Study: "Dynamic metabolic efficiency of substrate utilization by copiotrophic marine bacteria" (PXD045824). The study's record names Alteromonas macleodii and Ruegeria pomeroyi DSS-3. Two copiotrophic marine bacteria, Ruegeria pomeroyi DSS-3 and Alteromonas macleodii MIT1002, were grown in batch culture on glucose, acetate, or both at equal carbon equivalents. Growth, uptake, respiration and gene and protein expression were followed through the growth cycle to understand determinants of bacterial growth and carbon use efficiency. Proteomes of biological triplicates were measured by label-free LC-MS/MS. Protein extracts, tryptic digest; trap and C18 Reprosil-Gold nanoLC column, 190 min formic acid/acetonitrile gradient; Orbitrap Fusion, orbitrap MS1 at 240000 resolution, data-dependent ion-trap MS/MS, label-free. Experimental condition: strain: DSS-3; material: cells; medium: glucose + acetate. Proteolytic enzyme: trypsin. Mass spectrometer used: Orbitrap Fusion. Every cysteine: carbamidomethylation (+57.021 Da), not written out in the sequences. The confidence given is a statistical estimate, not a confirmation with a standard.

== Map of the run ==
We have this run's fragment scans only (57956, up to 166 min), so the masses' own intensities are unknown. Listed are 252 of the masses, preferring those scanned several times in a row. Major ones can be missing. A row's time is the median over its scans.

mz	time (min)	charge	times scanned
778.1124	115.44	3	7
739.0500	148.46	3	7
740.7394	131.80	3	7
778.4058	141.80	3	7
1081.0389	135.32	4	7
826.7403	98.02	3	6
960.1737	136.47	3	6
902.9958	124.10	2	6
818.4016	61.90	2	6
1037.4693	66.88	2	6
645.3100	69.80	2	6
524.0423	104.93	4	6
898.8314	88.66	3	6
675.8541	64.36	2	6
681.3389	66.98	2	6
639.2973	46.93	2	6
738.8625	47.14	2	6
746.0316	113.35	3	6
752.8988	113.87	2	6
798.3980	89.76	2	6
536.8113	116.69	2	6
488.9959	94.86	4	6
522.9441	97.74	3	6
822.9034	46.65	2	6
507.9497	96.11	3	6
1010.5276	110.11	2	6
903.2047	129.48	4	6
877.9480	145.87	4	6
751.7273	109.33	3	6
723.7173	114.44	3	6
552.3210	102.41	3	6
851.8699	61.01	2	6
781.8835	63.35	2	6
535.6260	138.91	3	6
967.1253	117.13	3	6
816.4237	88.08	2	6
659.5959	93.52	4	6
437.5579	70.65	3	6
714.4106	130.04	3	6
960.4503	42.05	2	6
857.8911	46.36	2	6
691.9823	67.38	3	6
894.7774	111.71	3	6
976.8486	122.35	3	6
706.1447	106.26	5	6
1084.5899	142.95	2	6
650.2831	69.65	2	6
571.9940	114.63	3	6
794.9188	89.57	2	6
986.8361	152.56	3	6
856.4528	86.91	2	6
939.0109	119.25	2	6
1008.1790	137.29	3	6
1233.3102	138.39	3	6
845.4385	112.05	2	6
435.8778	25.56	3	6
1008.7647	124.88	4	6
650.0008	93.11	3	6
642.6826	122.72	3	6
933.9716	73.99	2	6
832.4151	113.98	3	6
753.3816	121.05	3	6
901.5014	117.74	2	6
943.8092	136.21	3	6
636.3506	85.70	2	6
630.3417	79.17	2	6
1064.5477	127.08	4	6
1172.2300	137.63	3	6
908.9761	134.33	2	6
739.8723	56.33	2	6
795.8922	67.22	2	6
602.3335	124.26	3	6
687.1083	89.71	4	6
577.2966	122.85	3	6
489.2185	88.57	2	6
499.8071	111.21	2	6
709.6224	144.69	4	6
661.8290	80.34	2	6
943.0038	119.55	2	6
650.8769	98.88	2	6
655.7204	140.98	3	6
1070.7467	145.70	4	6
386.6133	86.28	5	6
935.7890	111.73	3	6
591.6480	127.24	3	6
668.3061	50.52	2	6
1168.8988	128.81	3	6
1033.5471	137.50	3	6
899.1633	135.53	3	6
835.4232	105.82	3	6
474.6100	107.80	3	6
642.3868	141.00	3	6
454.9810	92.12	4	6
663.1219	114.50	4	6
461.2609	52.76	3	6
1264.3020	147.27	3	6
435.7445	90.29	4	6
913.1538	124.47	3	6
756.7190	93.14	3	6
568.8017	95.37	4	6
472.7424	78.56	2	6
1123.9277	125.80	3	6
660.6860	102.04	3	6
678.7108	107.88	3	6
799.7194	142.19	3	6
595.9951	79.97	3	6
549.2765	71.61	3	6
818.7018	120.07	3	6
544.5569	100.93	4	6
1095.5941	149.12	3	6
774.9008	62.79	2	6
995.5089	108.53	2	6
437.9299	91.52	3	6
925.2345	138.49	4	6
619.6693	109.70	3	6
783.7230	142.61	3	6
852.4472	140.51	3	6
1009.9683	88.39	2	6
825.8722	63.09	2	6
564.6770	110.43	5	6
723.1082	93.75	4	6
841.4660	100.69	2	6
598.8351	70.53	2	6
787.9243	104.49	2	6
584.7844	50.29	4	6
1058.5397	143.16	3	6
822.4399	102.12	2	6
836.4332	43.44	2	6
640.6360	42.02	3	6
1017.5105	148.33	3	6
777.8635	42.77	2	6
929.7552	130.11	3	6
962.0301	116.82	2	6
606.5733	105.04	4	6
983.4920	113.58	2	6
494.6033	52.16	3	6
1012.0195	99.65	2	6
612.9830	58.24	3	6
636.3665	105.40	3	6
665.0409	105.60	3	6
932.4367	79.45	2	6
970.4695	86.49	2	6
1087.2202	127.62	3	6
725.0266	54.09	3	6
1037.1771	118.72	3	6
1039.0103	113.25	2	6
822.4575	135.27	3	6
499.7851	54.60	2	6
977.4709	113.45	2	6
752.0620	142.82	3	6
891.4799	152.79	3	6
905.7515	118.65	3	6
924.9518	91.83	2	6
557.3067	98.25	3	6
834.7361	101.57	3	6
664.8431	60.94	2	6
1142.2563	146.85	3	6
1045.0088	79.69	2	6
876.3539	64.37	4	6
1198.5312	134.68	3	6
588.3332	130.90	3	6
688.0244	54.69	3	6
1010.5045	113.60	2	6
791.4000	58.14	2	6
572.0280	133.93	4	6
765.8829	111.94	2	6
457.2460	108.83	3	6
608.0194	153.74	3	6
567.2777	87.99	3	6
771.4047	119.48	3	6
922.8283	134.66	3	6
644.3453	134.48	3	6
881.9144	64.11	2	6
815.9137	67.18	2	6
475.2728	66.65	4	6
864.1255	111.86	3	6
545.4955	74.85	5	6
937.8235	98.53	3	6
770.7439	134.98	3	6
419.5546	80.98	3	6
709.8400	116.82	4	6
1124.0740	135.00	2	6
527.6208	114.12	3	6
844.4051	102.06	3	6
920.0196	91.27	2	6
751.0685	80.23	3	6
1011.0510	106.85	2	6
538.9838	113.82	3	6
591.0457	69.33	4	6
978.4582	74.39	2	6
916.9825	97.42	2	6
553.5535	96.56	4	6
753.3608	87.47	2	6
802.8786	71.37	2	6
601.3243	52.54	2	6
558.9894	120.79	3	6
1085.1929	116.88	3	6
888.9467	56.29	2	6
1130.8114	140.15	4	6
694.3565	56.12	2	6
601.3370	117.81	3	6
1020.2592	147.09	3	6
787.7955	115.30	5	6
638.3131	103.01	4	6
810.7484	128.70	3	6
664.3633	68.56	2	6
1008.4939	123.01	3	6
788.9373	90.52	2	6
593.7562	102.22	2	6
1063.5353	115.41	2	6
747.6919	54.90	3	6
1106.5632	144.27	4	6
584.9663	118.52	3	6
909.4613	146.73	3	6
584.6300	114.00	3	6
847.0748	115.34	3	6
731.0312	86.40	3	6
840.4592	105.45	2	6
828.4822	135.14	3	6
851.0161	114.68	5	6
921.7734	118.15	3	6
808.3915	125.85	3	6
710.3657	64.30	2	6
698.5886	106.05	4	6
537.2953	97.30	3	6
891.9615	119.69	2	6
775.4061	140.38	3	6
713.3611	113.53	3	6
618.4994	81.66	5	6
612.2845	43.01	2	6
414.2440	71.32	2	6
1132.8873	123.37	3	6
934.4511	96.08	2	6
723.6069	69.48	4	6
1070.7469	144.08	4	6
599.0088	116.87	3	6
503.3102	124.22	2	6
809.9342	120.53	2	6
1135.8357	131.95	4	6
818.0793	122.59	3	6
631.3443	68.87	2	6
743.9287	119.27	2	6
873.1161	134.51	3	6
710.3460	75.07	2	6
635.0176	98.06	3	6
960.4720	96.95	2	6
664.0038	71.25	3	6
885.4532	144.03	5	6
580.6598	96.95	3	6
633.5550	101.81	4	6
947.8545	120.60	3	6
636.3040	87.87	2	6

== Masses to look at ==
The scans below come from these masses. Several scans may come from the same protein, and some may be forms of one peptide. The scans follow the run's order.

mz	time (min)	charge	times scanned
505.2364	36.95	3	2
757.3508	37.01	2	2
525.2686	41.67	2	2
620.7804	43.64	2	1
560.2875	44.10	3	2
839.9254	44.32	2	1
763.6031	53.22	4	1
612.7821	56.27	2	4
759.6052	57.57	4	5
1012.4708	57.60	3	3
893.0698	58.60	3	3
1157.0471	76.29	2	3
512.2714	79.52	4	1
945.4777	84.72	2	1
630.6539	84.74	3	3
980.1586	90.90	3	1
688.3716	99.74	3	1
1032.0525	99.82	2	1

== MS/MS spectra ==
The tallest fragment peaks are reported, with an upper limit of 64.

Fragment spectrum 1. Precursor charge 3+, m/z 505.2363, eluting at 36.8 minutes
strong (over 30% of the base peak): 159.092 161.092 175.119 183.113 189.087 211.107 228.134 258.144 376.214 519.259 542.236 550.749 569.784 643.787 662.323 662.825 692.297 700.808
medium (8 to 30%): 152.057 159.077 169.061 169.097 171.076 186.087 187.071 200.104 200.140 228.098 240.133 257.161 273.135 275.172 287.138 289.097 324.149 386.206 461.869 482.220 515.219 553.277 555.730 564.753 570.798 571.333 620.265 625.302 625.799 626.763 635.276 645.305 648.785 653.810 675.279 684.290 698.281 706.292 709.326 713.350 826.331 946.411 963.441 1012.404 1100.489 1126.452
Putative peptide: LNWHRDECQQK
Reliability: 99%
From: ATP-dependent zinc metalloprotease FtsH (ftsH, Q5LNU8)
Fragment assignments: 159.092 immonium W, 200.140 a2, 211.107 b2-NH3, 228.134 b2, 257.161 y2-H2O, 258.144 y2-NH3, 275.172 y2, 386.206 y3-NH3, 482.220 y7++, 542.236 y8-NH3++, 550.749 y8++, 620.265 b9++, 635.276 y9-NH3++, 643.787 y9++, 675.279 y5-NH3, 684.290 b10++, 692.297 y5, 700.808 y10++, 946.411 y7-NH3, 963.441 y7, 1100.489 y8

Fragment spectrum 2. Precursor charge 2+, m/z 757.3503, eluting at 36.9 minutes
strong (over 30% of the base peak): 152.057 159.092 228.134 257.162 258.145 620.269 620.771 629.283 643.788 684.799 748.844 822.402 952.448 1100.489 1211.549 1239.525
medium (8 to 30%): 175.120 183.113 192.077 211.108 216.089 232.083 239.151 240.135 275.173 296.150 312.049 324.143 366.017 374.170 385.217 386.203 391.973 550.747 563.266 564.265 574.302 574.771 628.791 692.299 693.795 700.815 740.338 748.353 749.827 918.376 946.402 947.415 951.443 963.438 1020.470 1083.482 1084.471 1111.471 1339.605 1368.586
The same neutral mass as scan 1, in a different charge state and at about the same time. Shared peaks include that scan's b9++, y2, y5, y7, y8, y8++, y9++ and y10++.
Putative peptide: LNWHRDECQQK
Reliability: 99%
From: ATP-dependent zinc metalloprotease FtsH (ftsH, Q5LNU8)
Fragment assignments: 159.092 immonium W, 211.108 b2-NH3, 228.134 b2, 257.162 y2-H2O, 258.145 y2-NH3, 275.173 y2, 296.150 internal WH-CO, 324.143 internal WH, 385.217 y3-H2O, 386.203 y3-NH3, 550.747 y8++, 563.266 y4, 620.269 b9++, 620.771 b9++ 13C, 643.788 y9++, 692.299 y5, 700.815 y10++, 748.353 precursor-H2O++, 748.844 precursor-NH3++, 822.402 b6, 946.402 y7-NH3, 951.443 b7, 963.438 y7, 1083.482 a8, 1100.489 y8, 1111.471 b8, 1239.525 b9

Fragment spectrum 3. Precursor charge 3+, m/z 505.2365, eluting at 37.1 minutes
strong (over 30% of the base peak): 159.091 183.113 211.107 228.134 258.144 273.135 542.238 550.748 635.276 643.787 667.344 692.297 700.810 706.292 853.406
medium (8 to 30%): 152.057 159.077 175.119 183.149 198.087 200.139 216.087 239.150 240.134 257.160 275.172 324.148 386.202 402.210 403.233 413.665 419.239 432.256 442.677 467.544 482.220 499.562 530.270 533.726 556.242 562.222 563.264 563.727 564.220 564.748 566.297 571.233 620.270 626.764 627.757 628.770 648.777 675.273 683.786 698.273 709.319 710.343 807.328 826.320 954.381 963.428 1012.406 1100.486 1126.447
The same precursor as scan 1 and at about the same time. Recurring here: that scan's y2, y5, y7, y7++, y8, y8++, y9++ and y10++.
Putative peptide: LNWHRDECQQK
Reliability: 99%
From: ATP-dependent zinc metalloprotease FtsH (ftsH, Q5LNU8)
Fragment assignments: 159.091 immonium W, 200.139 a2, 211.107 b2-NH3, 228.134 b2, 257.160 y2-H2O, 258.144 y2-NH3, 275.172 y2, 324.148 internal WH, 386.202 y3-NH3, 403.233 y3, 467.544 y10+++, 482.220 y7++, 499.562 precursor-NH3+++, 542.238 y8-NH3++, 550.748 y8++, 556.242 b8++, 563.264 y4, 620.270 b9++, 635.276 y9-NH3++, 643.787 y9++, 675.273 y5-NH3, 692.297 y5, 700.810 y10++, 807.328 y6, 963.428 y7, 1100.486 y8

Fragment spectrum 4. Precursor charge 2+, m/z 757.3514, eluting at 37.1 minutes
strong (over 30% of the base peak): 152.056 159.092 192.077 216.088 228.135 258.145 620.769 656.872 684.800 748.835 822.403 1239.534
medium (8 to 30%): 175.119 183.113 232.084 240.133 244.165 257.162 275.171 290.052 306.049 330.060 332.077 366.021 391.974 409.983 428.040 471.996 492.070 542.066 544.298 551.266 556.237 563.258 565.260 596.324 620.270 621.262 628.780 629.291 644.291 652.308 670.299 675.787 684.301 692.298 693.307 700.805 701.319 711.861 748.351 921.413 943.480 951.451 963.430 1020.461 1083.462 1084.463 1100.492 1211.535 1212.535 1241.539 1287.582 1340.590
The same neutral mass as scan 3, at another charge and at about the same time. The peaks in common include that scan's b8++, b9++, y2, y4, y5, y7, y8 and y10++.
Putative peptide: LNWHRDECQQK
Reliability: 99%
From: ATP-dependent zinc metalloprotease FtsH (ftsH, Q5LNU8)
Fragment assignments: 159.092 immonium W, 228.135 b2, 257.162 y2-H2O, 258.145 y2-NH3, 275.171 y2, 551.266 b4, 556.237 b8++, 563.258 y4, 620.270 b9++, 675.787 b10-NH3++, 684.301 b10++, 684.800 b10++ 13C, 692.298 y5, 700.805 y10++, 748.351 precursor-H2O++, 748.835 precursor-NH3++, 822.403 b6, 951.451 b7, 963.430 y7, 1083.462 y8-NH3, 1084.463 y8-NH3 13C, 1100.492 y8, 1211.535 a9, 1212.535 a9 13C, 1239.534 b9

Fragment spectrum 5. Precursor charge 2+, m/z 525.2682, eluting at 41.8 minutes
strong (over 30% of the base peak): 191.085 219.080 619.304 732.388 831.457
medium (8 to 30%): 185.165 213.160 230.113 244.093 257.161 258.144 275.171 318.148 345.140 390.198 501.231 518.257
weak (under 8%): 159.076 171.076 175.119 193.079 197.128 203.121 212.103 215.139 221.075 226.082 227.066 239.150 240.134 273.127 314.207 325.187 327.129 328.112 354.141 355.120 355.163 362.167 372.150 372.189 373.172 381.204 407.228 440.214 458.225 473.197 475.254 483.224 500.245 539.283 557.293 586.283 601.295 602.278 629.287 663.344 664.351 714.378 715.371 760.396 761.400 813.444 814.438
Putative peptide: SMVLTQDQK
Reliability: 99%
From: ATP-dependent zinc metalloprotease FtsH (ftsH, Q5LNU8)
Fragment assignments: 185.165 internal VL-CO, 191.085 a2, 197.128 internal LT-H2O, 212.103 internal TQ-H2O, 213.160 internal VL, 215.139 internal LT, 219.080 b2, 230.113 internal TQ, 244.093 internal QD, 257.161 y2-H2O, 258.144 y2-NH3, 275.171 y2, 314.207 internal VLT, 318.148 b3, 327.129 internal TQD-H2O, 345.140 internal TQD, 372.150 internal QDQ, 372.189 y3-H2O, 373.172 y3-NH3, 390.198 y3, 407.228 y7-H2O++, 458.225 internal LTQD, 473.197 internal TQDQ, 500.245 y4-H2O, 501.231 y4-NH3, 518.257 y4, 601.295 y5-H2O, 602.278 y5-NH3, 619.304 y5, 714.378 y6-H2O, 732.388 y6, 813.444 y7-H2O, 814.438 y7-NH3, 831.457 y7

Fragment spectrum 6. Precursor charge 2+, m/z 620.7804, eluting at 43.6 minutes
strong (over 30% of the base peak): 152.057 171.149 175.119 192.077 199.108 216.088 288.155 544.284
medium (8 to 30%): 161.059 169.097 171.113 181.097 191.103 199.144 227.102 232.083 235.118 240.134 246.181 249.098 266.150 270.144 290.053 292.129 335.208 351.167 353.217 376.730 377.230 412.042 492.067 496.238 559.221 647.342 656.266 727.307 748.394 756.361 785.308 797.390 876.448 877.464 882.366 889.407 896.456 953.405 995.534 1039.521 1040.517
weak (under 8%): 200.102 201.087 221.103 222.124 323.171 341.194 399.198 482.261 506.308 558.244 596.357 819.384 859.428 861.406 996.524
Putative peptide: APPAGGM[Oxidation]EPEPTA
Reliability: 90%
From: ATP-dependent zinc metalloprotease FtsH (ftsH, Q5LNU8)
Fragment assignments: 169.097 b2, 191.103 y2, 266.150 b3, 270.144 y3-H2O, 288.155 y3, 496.238 y5-H2O, 727.307 b8, 889.407 b10-CH4SO, 953.405 b10

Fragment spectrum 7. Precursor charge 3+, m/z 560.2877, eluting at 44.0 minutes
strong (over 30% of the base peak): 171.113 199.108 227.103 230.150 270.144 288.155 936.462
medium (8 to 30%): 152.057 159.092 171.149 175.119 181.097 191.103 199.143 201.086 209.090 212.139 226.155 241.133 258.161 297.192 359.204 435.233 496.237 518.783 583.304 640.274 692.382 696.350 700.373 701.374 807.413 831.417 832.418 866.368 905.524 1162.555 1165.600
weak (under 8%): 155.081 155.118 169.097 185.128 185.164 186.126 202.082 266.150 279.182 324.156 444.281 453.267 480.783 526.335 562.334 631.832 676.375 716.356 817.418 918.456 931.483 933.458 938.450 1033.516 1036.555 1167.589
Relative to scan 6, this peptide measures about 438.30 Da heavier. Recurring here: that scan's y2 and y3. Moved by the same mass: scan 6's b8 to 1165.600 (b12 here).
Putative peptide: TKPKAPPAGGMEPEPTA
Reliability: 99%
From: ATP-dependent zinc metalloprotease FtsH (ftsH, Q5LNU8)
Fragment assignments: 191.103 y2, 212.139 b2-H2O, 230.150 b2, 266.150 internal APP, 270.144 y3-H2O, 288.155 y3, 297.192 internal PKA, 324.156 internal PEP, 453.267 b10++, 496.237 y5-H2O, 518.783 b11++, 526.335 b5, 562.334 internal PKAPPA, 583.304 b12++, 631.832 b13++, 696.350 b14++, 716.356 y15-H2O++, 905.524 b10, 1036.555 b11, 1165.600 b12

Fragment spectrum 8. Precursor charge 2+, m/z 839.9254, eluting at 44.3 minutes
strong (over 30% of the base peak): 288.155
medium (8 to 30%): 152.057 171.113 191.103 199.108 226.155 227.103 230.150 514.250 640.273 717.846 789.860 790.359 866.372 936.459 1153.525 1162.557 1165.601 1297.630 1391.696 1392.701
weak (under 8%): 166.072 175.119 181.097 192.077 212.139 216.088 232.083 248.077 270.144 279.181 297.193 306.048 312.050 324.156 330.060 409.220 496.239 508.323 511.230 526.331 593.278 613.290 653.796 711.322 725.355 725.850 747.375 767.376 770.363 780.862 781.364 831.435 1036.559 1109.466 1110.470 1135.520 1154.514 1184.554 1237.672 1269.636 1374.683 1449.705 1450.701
Same neutral mass as scan 7, at another charge and at about the same time. Recurring here: scan 7's b2, b5, b11, b12, y2 and y3.
Putative peptide: TKPKAPPAGGMEPEPTA
Reliability: 90%
From: ATP-dependent zinc metalloprotease FtsH (ftsH, Q5LNU8)
Fragment assignments: 171.113 internal PT-CO, 181.097 internal PT-H2O, 191.103 y2, 199.108 internal PT, 212.139 b2-H2O, 226.155 internal KP, 227.103 internal EP, 230.150 b2, 270.144 y3-H2O, 288.155 y3, 297.193 internal PKA, 324.156 internal PEP, 496.239 y5-H2O, 508.323 b5-H2O, 511.230 internal PPAGGM, 514.250 y5, 526.331 b5, 725.355 y15++, 725.850 y15++ 13C, 1036.559 b11, 1153.525 y12, 1165.601 b12, 1374.683 b14-NH3, 1391.696 b14, 1392.701 b14 13C, 1449.705 y15, 1450.701 y15 13C

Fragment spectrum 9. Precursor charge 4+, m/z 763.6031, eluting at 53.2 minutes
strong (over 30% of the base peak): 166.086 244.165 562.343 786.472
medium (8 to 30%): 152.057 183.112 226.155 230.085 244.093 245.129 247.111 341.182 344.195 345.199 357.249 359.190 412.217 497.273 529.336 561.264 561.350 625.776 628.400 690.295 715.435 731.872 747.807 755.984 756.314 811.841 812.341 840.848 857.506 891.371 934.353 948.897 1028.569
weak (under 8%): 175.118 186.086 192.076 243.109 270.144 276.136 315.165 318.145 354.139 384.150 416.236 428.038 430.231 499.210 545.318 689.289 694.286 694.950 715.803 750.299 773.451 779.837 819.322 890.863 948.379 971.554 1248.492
Putative peptide: VM[Oxidation]KGEPPHAGDDEDQGTDQGNAASVTAIPK
Reliability: 99%
From: ATP-dependent zinc metalloprotease FtsH (ftsH, Q5LNU8)
Fragment assignments: 183.112 b2-CH4SO, 186.086 internal QG, 226.155 y2-H2O, 243.109 internal GNA, 244.093 internal DQ, 244.165 y2, 247.111 b2, 276.136 internal M[Oxidation]K, 315.165 internal KGE, 357.249 y3, 359.190 internal ASVT, 412.217 internal KGEP, 497.273 b5-CH4SO, 529.336 y5, 561.264 b5, 625.776 b12++, 628.400 y6, 690.295 b13++, 694.286 b20+++, 715.435 y7, 747.807 b14++, 755.984 b22+++, 756.314 b22+++ 13C, 786.472 y8, 811.841 b15++, 812.341 b15++ 13C, 857.506 y9, 890.863 b17++, 891.371 b17++ 13C, 948.379 b18++, 971.554 y10, 1028.569 y11

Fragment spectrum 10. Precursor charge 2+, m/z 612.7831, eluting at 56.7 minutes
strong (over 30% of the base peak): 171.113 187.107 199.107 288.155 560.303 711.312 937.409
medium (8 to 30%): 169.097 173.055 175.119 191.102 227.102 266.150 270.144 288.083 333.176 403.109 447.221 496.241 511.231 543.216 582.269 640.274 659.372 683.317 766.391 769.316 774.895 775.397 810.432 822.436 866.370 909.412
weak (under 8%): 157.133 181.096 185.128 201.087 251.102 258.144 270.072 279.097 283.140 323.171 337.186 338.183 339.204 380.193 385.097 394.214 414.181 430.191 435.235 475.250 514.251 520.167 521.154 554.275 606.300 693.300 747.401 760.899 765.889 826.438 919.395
Compared with scan 6, the neutral mass is about 15.99 Da lighter. Shared peaks include scan 6's b2, b3, y2 and y3. Shifted by that mass: scan 6's b8 to 711.312, b10 to 937.409.
Putative peptide: APPAGGMEPEPTA
Reliability: 99%
From: ATP-dependent zinc metalloprotease FtsH (ftsH, Q5LNU8)
Fragment assignments: 169.097 b2, 191.102 y2, 266.150 b3, 270.144 y3-H2O, 283.140 internal PAGG, 288.155 y3, 323.171 internal PPAG, 337.186 b4, 380.193 internal PPAGG, 414.181 internal PAGGM, 496.241 y5-H2O, 511.231 internal PPAGGM, 514.251 y5, 554.275 a7, 582.269 b7, 683.317 a8, 693.300 b8-H2O, 711.312 b8, 909.412 a10, 919.395 b10-H2O, 937.409 b10
Probable second peptide in the scan: DGDDYVLNGEK (2+, m/z 612.77): 173.055 b2, 288.083 b3, 333.176 y3, 403.109 b4, 447.221 y4, 560.303 y5, 659.372 y6, 822.436 y7

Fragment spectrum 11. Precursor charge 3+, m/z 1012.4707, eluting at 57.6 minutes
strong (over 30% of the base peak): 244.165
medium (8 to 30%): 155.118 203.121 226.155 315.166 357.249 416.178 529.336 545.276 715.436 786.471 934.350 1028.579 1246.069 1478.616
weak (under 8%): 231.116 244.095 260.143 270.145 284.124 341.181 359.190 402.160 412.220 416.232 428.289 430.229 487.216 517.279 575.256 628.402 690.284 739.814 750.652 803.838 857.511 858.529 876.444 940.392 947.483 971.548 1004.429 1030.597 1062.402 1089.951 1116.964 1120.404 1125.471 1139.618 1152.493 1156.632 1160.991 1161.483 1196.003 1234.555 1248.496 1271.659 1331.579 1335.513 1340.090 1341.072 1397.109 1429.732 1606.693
Against scan 9, this peptide measures about 15.99 Da lighter. The peaks in common include that scan's y3, y5, y6, y7, y8, y9, y10 and y11. Moved by the same mass, divided by the ion's charge: scan 9's b2 to 231.116, b5 to 545.276, b14++ to 739.814, b15++ to 803.838, b18++ to 940.392.
Putative peptide: VMKGEPPHAGDDEDQGTDQGNAASVTAIPK
Reliability: 99%
From: ATP-dependent zinc metalloprotease FtsH (ftsH, Q5LNU8)
Fragment assignments: 203.121 a2, 226.155 y2-H2O, 231.116 b2, 244.095 internal DQ, 244.165 y2, 260.143 internal MK, 284.124 internal GEP, 315.166 internal KGE, 357.249 y3, 359.190 internal ASVT, 402.160 internal DQGT, 412.220 internal KGEP, 416.232 b4, 428.289 y4, 517.279 a5, 529.336 y5, 545.276 b5, 575.256 internal PPHAGD, 628.402 y6, 715.436 y7, 739.814 b14++, 786.471 y8, 803.838 b15++, 857.511 y9, 876.444 b8, 940.392 b18++, 947.483 b9, 971.548 y10, 1004.429 b19++, 1028.579 y11, 1089.951 b21++, 1116.964 b22-NH3++, 1125.471 b22++, 1139.618 y12-NH3, 1152.493 b23-NH3++, 1156.632 y12, 1160.991 b23++, 1161.483 b23++ 13C, 1196.003 b24-NH3++, 1234.555 b12, 1246.069 y25++, 1271.659 y13, 1331.579 b27-NH3++, 1340.090 b27++, 1429.732 y15, 1478.616 b14, 1606.693 b15

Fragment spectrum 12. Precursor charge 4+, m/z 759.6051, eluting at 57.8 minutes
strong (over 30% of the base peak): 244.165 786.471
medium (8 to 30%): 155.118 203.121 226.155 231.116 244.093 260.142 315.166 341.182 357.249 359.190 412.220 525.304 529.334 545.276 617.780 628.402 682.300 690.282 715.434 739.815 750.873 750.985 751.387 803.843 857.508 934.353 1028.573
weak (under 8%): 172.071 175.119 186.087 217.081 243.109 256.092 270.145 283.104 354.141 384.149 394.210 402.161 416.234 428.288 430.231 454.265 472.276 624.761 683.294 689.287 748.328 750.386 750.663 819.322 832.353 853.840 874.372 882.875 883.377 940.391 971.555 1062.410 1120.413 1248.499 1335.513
Same neutral mass as scan 11, at another charge and at about the same time. Shared peaks include scan 11's y4, y5, y6, y7, y8, y9, y10 and y11.
Putative peptide: VMKGEPPHAGDDEDQGTDQGNAASVTAIPK
Reliability: 99%
From: ATP-dependent zinc metalloprotease FtsH (ftsH, Q5LNU8)
Fragment assignments: 172.071 internal GN, 186.087 internal QG, 203.121 a2, 217.081 internal TD, 226.155 y2-H2O, 231.116 b2, 243.109 internal GNA, 244.093 internal DQ, 244.165 y2, 260.142 internal MK, 315.166 internal KGE, 357.249 y3, 359.190 internal ASVT, 402.161 internal DQGT, 412.220 internal KGEP, 416.234 b4, 428.288 y4, 529.334 y5, 545.276 b5, 617.780 b12++, 628.402 y6, 682.300 b13++, 715.434 y7, 739.815 b14++, 786.471 y8, 803.843 b15++, 832.353 b16++, 857.508 y9, 874.372 b17-NH3++, 882.875 b17++, 883.377 b17++ 13C, 940.391 b18++, 971.555 y10, 1028.573 y11

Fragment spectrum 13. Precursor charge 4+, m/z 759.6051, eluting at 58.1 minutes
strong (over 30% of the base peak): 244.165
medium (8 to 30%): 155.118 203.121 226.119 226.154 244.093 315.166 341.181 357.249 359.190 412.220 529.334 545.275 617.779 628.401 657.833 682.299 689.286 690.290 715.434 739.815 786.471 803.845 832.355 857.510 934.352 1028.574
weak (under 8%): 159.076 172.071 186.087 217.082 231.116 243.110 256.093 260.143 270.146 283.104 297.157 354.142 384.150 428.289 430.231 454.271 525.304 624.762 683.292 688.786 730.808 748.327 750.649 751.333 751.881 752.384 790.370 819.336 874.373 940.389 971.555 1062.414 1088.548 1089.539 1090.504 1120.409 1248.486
Same precursor as scan 12 and at about the same time. Shared peaks include scan 12's y4, y5, y6, y7, y8, y9, y10 and y11.
Putative peptide: VMKGEPPHAGDDEDQGTDQGNAASVTAIPK
Reliability: 99%
From: ATP-dependent zinc metalloprotease FtsH (ftsH, Q5LNU8)
Fragment assignments: 159.076 internal GT, 172.071 internal GN, 186.087 internal QG, 203.121 a2, 217.082 internal TD, 226.154 y2-H2O, 231.116 b2, 243.110 internal GNA, 244.093 internal DQ, 244.165 y2, 260.143 internal MK, 297.157 internal KGE-H2O, 315.166 internal KGE, 357.249 y3, 359.190 internal ASVT, 412.220 internal KGEP, 428.289 y4, 529.334 y5, 545.275 b5, 617.779 b12++, 628.401 y6, 682.299 b13++, 715.434 y7, 730.808 b14-H2O++, 739.815 b14++, 750.649 b22+++, 786.471 y8, 803.845 b15++, 832.355 b16++, 857.510 y9, 940.389 b18++, 971.555 y10, 1028.574 y11

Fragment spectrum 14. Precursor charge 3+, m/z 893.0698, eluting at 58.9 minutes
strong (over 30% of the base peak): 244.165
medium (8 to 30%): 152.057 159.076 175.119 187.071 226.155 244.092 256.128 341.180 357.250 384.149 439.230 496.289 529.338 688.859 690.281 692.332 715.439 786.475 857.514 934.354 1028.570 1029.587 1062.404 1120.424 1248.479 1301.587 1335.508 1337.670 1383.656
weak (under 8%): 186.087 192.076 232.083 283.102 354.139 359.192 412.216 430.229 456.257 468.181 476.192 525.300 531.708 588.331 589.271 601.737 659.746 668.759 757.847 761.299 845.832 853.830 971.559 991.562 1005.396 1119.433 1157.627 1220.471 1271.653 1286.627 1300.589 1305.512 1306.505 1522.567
Compared with scan 11, the neutral mass is about 358.20 Da lighter. Recurring here: that scan's y3, y5, y7, y8, y9, y10, y11 and y13. Shifted by that mass, divided by the ion's charge: scan 11's b5 to 187.071 (b2 here), b9 to 589.271 (b6 here), b14 to 1120.424 (b11 here), b15 to 1248.479 (b12 here), b18++ to 761.299 (b15++ here).
Putative peptide: GEPPHAGDDEDQGTDQGNAASVTAIPK
Reliability: 99%
From: ATP-dependent zinc metalloprotease FtsH (ftsH, Q5LNU8)
Fragment assignments: 159.076 a2, 186.087 internal QG, 187.071 b2, 226.155 y2-H2O, 244.092 internal DQ, 244.165 y2, 256.128 a3, 357.250 y3, 359.192 internal ASVT, 529.338 y5, 589.271 b6, 715.439 y7, 761.299 b15++, 786.475 y8, 853.830 b17++, 857.514 y9, 971.559 y10, 1005.396 b10, 1028.570 y11, 1120.424 b11, 1248.479 b12, 1271.653 y13, 1301.587 y26-H2O++, 1305.512 b13

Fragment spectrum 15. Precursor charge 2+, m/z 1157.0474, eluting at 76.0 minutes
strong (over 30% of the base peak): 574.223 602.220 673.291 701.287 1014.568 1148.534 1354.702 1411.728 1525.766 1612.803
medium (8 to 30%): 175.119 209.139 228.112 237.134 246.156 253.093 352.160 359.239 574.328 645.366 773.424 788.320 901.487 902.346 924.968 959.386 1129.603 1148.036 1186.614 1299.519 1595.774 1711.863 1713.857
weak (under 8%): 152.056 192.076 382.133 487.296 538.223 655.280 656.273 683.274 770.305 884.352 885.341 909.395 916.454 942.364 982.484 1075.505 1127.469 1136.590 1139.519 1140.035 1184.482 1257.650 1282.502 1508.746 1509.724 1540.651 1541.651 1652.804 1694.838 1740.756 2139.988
Putative peptide: YGEDHVSNGPAGDIQQASQLAR
Reliability: 99%
From: ATP-dependent zinc metalloprotease FtsH (ftsH, Q5LNU8)
Fragment assignments: 175.119 y1, 209.139 internal HV-CO, 237.134 internal HV, 246.156 y2, 253.093 internal DH, 352.160 internal DHV, 359.239 y3, 382.133 internal EDH, 487.296 y4, 574.223 a5, 574.328 y5, 602.220 b5, 645.366 y6, 673.291 a6, 683.274 b6-H2O, 701.287 b6, 770.305 b7-H2O, 773.424 y7, 788.320 b7, 884.352 b8-H2O, 885.341 b8-NH3, 901.487 y8, 916.454 y18-NH3++, 924.968 y18++, 942.364 b9-NH3, 959.386 b9, 982.484 y19++, 1014.568 y9, 1075.505 y21++, 1127.469 b11, 1129.603 y10, 1148.036 precursor-H2O++, 1148.534 precursor-NH3++, 1184.482 b12, 1186.614 y11, 1257.650 y12, 1282.502 b13-NH3, 1299.519 b13, 1354.702 y13, 1411.728 y14, 1508.746 y15-NH3, 1525.766 y15, 1540.651 b15, 1541.651 b15 13C, 1595.774 y16-NH3, 1612.803 y16, 1694.838 y17-NH3, 1711.863 y17

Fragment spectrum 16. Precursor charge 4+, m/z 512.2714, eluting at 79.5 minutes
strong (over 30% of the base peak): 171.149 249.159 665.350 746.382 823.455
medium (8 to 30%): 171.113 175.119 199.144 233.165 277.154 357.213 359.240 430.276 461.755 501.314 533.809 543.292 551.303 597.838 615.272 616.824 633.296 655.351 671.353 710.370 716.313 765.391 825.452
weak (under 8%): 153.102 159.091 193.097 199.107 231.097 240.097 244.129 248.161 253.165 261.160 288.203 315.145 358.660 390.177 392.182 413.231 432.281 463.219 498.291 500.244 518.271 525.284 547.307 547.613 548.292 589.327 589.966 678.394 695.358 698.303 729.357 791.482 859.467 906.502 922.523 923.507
Putative peptide: FIQQGYDQAHAILTERR
Reliability: 90%
From: ATP-dependent zinc metalloprotease FtsH (ftsH, Q5LNU8)
Fragment assignments: 175.119 y1, 233.165 a2, 261.160 b2, 498.291 y8++, 533.809 y9++, 589.327 y10-NH3++, 597.838 y10++, 655.351 y11++, 765.391 y13++
Probable second peptide in the scan: VVLYDALTK (2+, m/z 511.30): 199.144 b2, 248.161 y2, 432.281 y4, 547.307 y5, 710.370 y6, 823.455 y7, 922.523 y8

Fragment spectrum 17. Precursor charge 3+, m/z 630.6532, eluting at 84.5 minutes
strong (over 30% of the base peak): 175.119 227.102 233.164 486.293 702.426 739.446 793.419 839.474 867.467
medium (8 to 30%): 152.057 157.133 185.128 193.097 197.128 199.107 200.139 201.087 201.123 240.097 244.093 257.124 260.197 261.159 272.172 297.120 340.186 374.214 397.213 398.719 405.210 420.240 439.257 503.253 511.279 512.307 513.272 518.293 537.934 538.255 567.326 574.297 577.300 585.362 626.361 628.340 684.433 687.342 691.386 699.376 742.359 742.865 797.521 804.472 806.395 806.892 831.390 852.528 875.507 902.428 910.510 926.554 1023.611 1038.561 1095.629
Against scan 16, the neutral mass is about 156.12 Da lighter. Shared peaks include scan 16's b2 and y1. Moved by the same mass, divided by the ion's charge: that scan's y8++ to 420.240 (y7++ here), y11++ to 577.300 (y10++ here), y13++ to 687.342 (y12++ here).
Putative peptide: FIQQGYDQAHAILTER
Reliability: 99%
From: ATP-dependent zinc metalloprotease FtsH (ftsH, Q5LNU8)
Fragment assignments: 175.119 y1, 233.164 a2, 261.159 b2, 405.210 y3, 420.240 y7++, 511.279 y9-NH3++, 518.293 y4, 574.297 b5, 577.300 y10++, 687.342 y12++, 742.865 y13-NH3++, 806.395 y14-H2O++, 806.892 y14-NH3++, 839.474 y7, 910.510 y8, 1038.561 y9
Probable second peptide in the scan: ALLAIHGQALAEQAEAAGR (3+, m/z 630.68): 185.128 b2, 374.214 y4, 503.253 y5, 804.472 b8, 831.390 y8, 875.507 b9, 902.428 y9

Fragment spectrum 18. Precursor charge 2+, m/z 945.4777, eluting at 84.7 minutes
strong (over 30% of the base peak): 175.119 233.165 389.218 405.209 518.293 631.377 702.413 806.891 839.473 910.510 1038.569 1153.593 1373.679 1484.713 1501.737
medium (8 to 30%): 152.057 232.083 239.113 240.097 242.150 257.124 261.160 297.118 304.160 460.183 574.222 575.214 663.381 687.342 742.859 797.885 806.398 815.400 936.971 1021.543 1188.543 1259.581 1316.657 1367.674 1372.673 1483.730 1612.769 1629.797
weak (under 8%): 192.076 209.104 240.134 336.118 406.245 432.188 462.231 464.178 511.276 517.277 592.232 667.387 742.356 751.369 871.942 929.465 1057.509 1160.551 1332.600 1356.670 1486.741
The same neutral mass as scan 17, at another charge and at about the same time. Recurring here: that scan's b2, y1, y3, y4, y7, y8, y9 and y12++.
Putative peptide: FIQQGYDQAHAILTER
Reliability: 99%
From: ATP-dependent zinc metalloprotease FtsH (ftsH, Q5LNU8)
Fragment assignments: 175.119 y1, 209.104 internal AH, 233.165 a2, 242.150 internal IQ, 257.124 internal QQ, 261.160 b2, 304.160 y2, 336.118 internal GYD, 389.218 b3, 405.209 y3, 464.178 internal QGYD, 511.276 y9-NH3++, 517.277 b4, 518.293 y4, 631.377 y5, 687.342 y12++, 702.413 y6, 742.859 y13-NH3++, 751.369 y13++, 806.398 y14-H2O++, 806.891 y14-NH3++, 815.400 y14++, 839.473 y7, 871.942 y15++, 910.510 y8, 936.971 precursor-NH3++, 1021.543 y9-NH3, 1038.569 y9, 1153.593 y10, 1160.551 a10, 1188.543 b10, 1259.581 b11, 1316.657 y11, 1372.673 b12, 1373.679 y12, 1483.730 y13-H2O, 1484.713 y13-NH3, 1501.737 y13, 1612.769 y14-NH3, 1629.797 y14

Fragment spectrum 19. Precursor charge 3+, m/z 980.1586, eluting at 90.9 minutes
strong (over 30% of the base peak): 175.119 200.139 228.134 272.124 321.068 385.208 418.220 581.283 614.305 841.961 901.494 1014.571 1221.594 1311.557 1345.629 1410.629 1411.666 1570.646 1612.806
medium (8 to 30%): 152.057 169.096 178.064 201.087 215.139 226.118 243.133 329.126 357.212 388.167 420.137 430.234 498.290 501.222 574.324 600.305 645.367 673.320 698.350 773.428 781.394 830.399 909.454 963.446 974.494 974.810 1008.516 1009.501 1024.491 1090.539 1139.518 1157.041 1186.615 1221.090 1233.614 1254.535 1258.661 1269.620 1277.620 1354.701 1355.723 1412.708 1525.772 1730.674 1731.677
Against scan 15, this peptide measures about 625.37 Da heavier. Shared peaks include that scan's y6, y7, y8, y9, y11, y13, y15 and y16.
Putative peptide: AAEILKYGEDHVSNGPAGDIQQASQLAR
Reliability: 99%
From: ATP-dependent zinc metalloprotease FtsH (ftsH, Q5LNU8)
Fragment assignments: 175.119 y1, 226.118 internal GPA, 272.124 b3, 357.212 a4, 385.208 b4, 498.290 b5, 574.324 y5, 614.305 b11++, 645.367 y6, 698.350 b13-H2O++, 773.428 y7, 901.494 y8, 974.494 precursor-NH3+++, 1014.571 y9, 1090.539 b10, 1157.041 y22++, 1186.615 y11, 1221.090 y23++, 1221.594 y23++ 13C, 1277.620 y24++, 1354.701 y13, 1525.772 y15, 1612.806 y16
Probable second peptide in the scan: NICCVGDDDQSIYGWR (2+, m/z 979.41): 228.134 b2, 388.167 b3, 418.220 y3, 581.283 y4, 781.394 y6, 909.454 y7, 1254.535 y10, 1311.557 y11, 1410.629 y12

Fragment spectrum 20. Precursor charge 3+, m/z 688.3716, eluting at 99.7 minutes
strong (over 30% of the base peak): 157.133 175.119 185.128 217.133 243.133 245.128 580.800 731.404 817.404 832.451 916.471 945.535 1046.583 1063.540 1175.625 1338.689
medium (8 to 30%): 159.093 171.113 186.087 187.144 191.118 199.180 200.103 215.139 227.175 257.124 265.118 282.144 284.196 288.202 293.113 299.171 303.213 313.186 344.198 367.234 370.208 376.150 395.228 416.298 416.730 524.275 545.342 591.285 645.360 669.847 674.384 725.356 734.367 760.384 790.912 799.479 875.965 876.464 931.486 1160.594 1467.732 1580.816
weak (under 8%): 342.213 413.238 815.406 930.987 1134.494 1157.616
Putative peptide: LAQGLLEYETLTGEEIKR
Reliability: 99%
From: ATP-dependent zinc metalloprotease FtsH (ftsH, Q5LNU8)
Fragment assignments: 157.133 a2, 171.113 internal GL, 175.119 y1, 185.128 b2, 186.087 internal QG, 187.144 internal TL-CO, 199.180 internal LL-CO, 200.103 internal AQ, 215.139 internal TL, 227.175 internal LL, 243.133 internal LE, 257.124 internal AQG, 265.118 internal EY-CO, 284.196 internal GLL, 293.113 internal EY, 299.171 internal QGL, 303.213 y2, 313.186 b3, 342.213 a4, 370.208 b4, 413.238 internal GLLE, 416.298 y3, 416.730 y7++, 545.342 y4, 669.847 y11++, 674.384 y5, 731.404 y6, 734.367 y12++, 790.912 y13++, 832.451 y7, 875.965 y15++, 876.464 y15++ 13C, 930.987 y16-H2O++, 931.486 y16-NH3++, 945.535 y8, 1046.583 y9, 1157.616 y10-H2O, 1175.625 y10, 1338.689 y11, 1467.732 y12, 1580.816 y13

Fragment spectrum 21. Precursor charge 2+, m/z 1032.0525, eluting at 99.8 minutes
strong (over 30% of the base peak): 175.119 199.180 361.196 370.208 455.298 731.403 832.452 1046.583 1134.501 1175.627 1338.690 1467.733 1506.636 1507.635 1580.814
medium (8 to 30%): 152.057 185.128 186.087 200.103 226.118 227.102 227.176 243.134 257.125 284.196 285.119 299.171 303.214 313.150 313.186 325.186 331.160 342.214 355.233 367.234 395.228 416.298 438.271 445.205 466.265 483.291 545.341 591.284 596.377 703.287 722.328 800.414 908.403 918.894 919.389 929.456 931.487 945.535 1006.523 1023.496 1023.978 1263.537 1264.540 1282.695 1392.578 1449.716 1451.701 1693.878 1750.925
Same neutral mass as scan 20, at another charge and at about the same time. Shared peaks include scan 20's y6, y7, y8, y9, y10, y11, y12 and y13.
Putative peptide: LAQGLLEYETLTGEEIKR
Reliability: 99%
From: ATP-dependent zinc metalloprotease FtsH (ftsH, Q5LNU8)
Fragment assignments: 175.119 y1, 185.128 b2, 186.087 internal QG, 200.103 internal AQ, 243.134 internal LE, 257.125 internal AQG, 284.196 internal GLL, 299.171 internal QGL, 303.214 y2, 313.186 b3, 342.214 a4, 370.208 b4, 416.298 y3, 455.298 a5, 466.265 b5-NH3, 483.291 b5, 545.341 y4, 596.377 b6, 731.403 y6, 832.452 y7, 931.487 y16-NH3++, 945.535 y8, 1046.583 y9, 1175.627 y10, 1338.690 y11, 1449.716 y12-H2O, 1467.733 y12, 1580.814 y13, 1750.925 y15
Probable second peptide in the scan: LISDKNEEPEWMTEWR (2+, m/z 1031.98): 227.176 b2, 361.196 y2, 591.284 y4, 722.328 y5, 800.414 b7, 908.403 y6, 929.456 b8, 1134.501 y8, 1263.537 y9, 1506.636 y11

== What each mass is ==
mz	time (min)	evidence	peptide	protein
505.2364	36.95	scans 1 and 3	LNWHRDECQQK	ftsH
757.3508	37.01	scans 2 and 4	LNWHRDECQQK	ftsH
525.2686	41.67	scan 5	SMVLTQDQK	ftsH
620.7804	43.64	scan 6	APPAGGM[Oxidation]EPEPTA	ftsH
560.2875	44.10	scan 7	TKPKAPPAGGMEPEPTA	ftsH
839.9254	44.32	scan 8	TKPKAPPAGGMEPEPTA	ftsH
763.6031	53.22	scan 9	VM[Oxidation]KGEPPHAGDDEDQGTDQGNAASVTAIPK	ftsH
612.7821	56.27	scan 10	APPAGGMEPEPTA	ftsH
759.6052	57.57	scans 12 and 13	VMKGEPPHAGDDEDQGTDQGNAASVTAIPK	ftsH
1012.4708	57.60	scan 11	VMKGEPPHAGDDEDQGTDQGNAASVTAIPK	ftsH
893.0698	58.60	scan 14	GEPPHAGDDEDQGTDQGNAASVTAIPK	ftsH
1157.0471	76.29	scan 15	YGEDHVSNGPAGDIQQASQLAR	ftsH
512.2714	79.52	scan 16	FIQQGYDQAHAILTERR	ftsH
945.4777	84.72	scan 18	FIQQGYDQAHAILTER	ftsH
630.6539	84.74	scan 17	FIQQGYDQAHAILTER	ftsH
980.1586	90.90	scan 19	AAEILKYGEDHVSNGPAGDIQQASQLAR	ftsH
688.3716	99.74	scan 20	LAQGLLEYETLTGEEIKR	ftsH
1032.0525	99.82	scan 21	LAQGLLEYETLTGEEIKR	ftsH

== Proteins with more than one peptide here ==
- Scans 1, 2, 3, 4, 5, 6, 7, 8, 9, 10, 11, 12, 13, 14, 15, 16, 17, 18, 19, 20 and 21: 11 peptides of ATP-dependent zinc metalloprotease FtsH (ftsH, Q5LNU8). These scans cover residues 404-412, 459-469, 478-505, 553-569 and 575-639 of its 639 residues.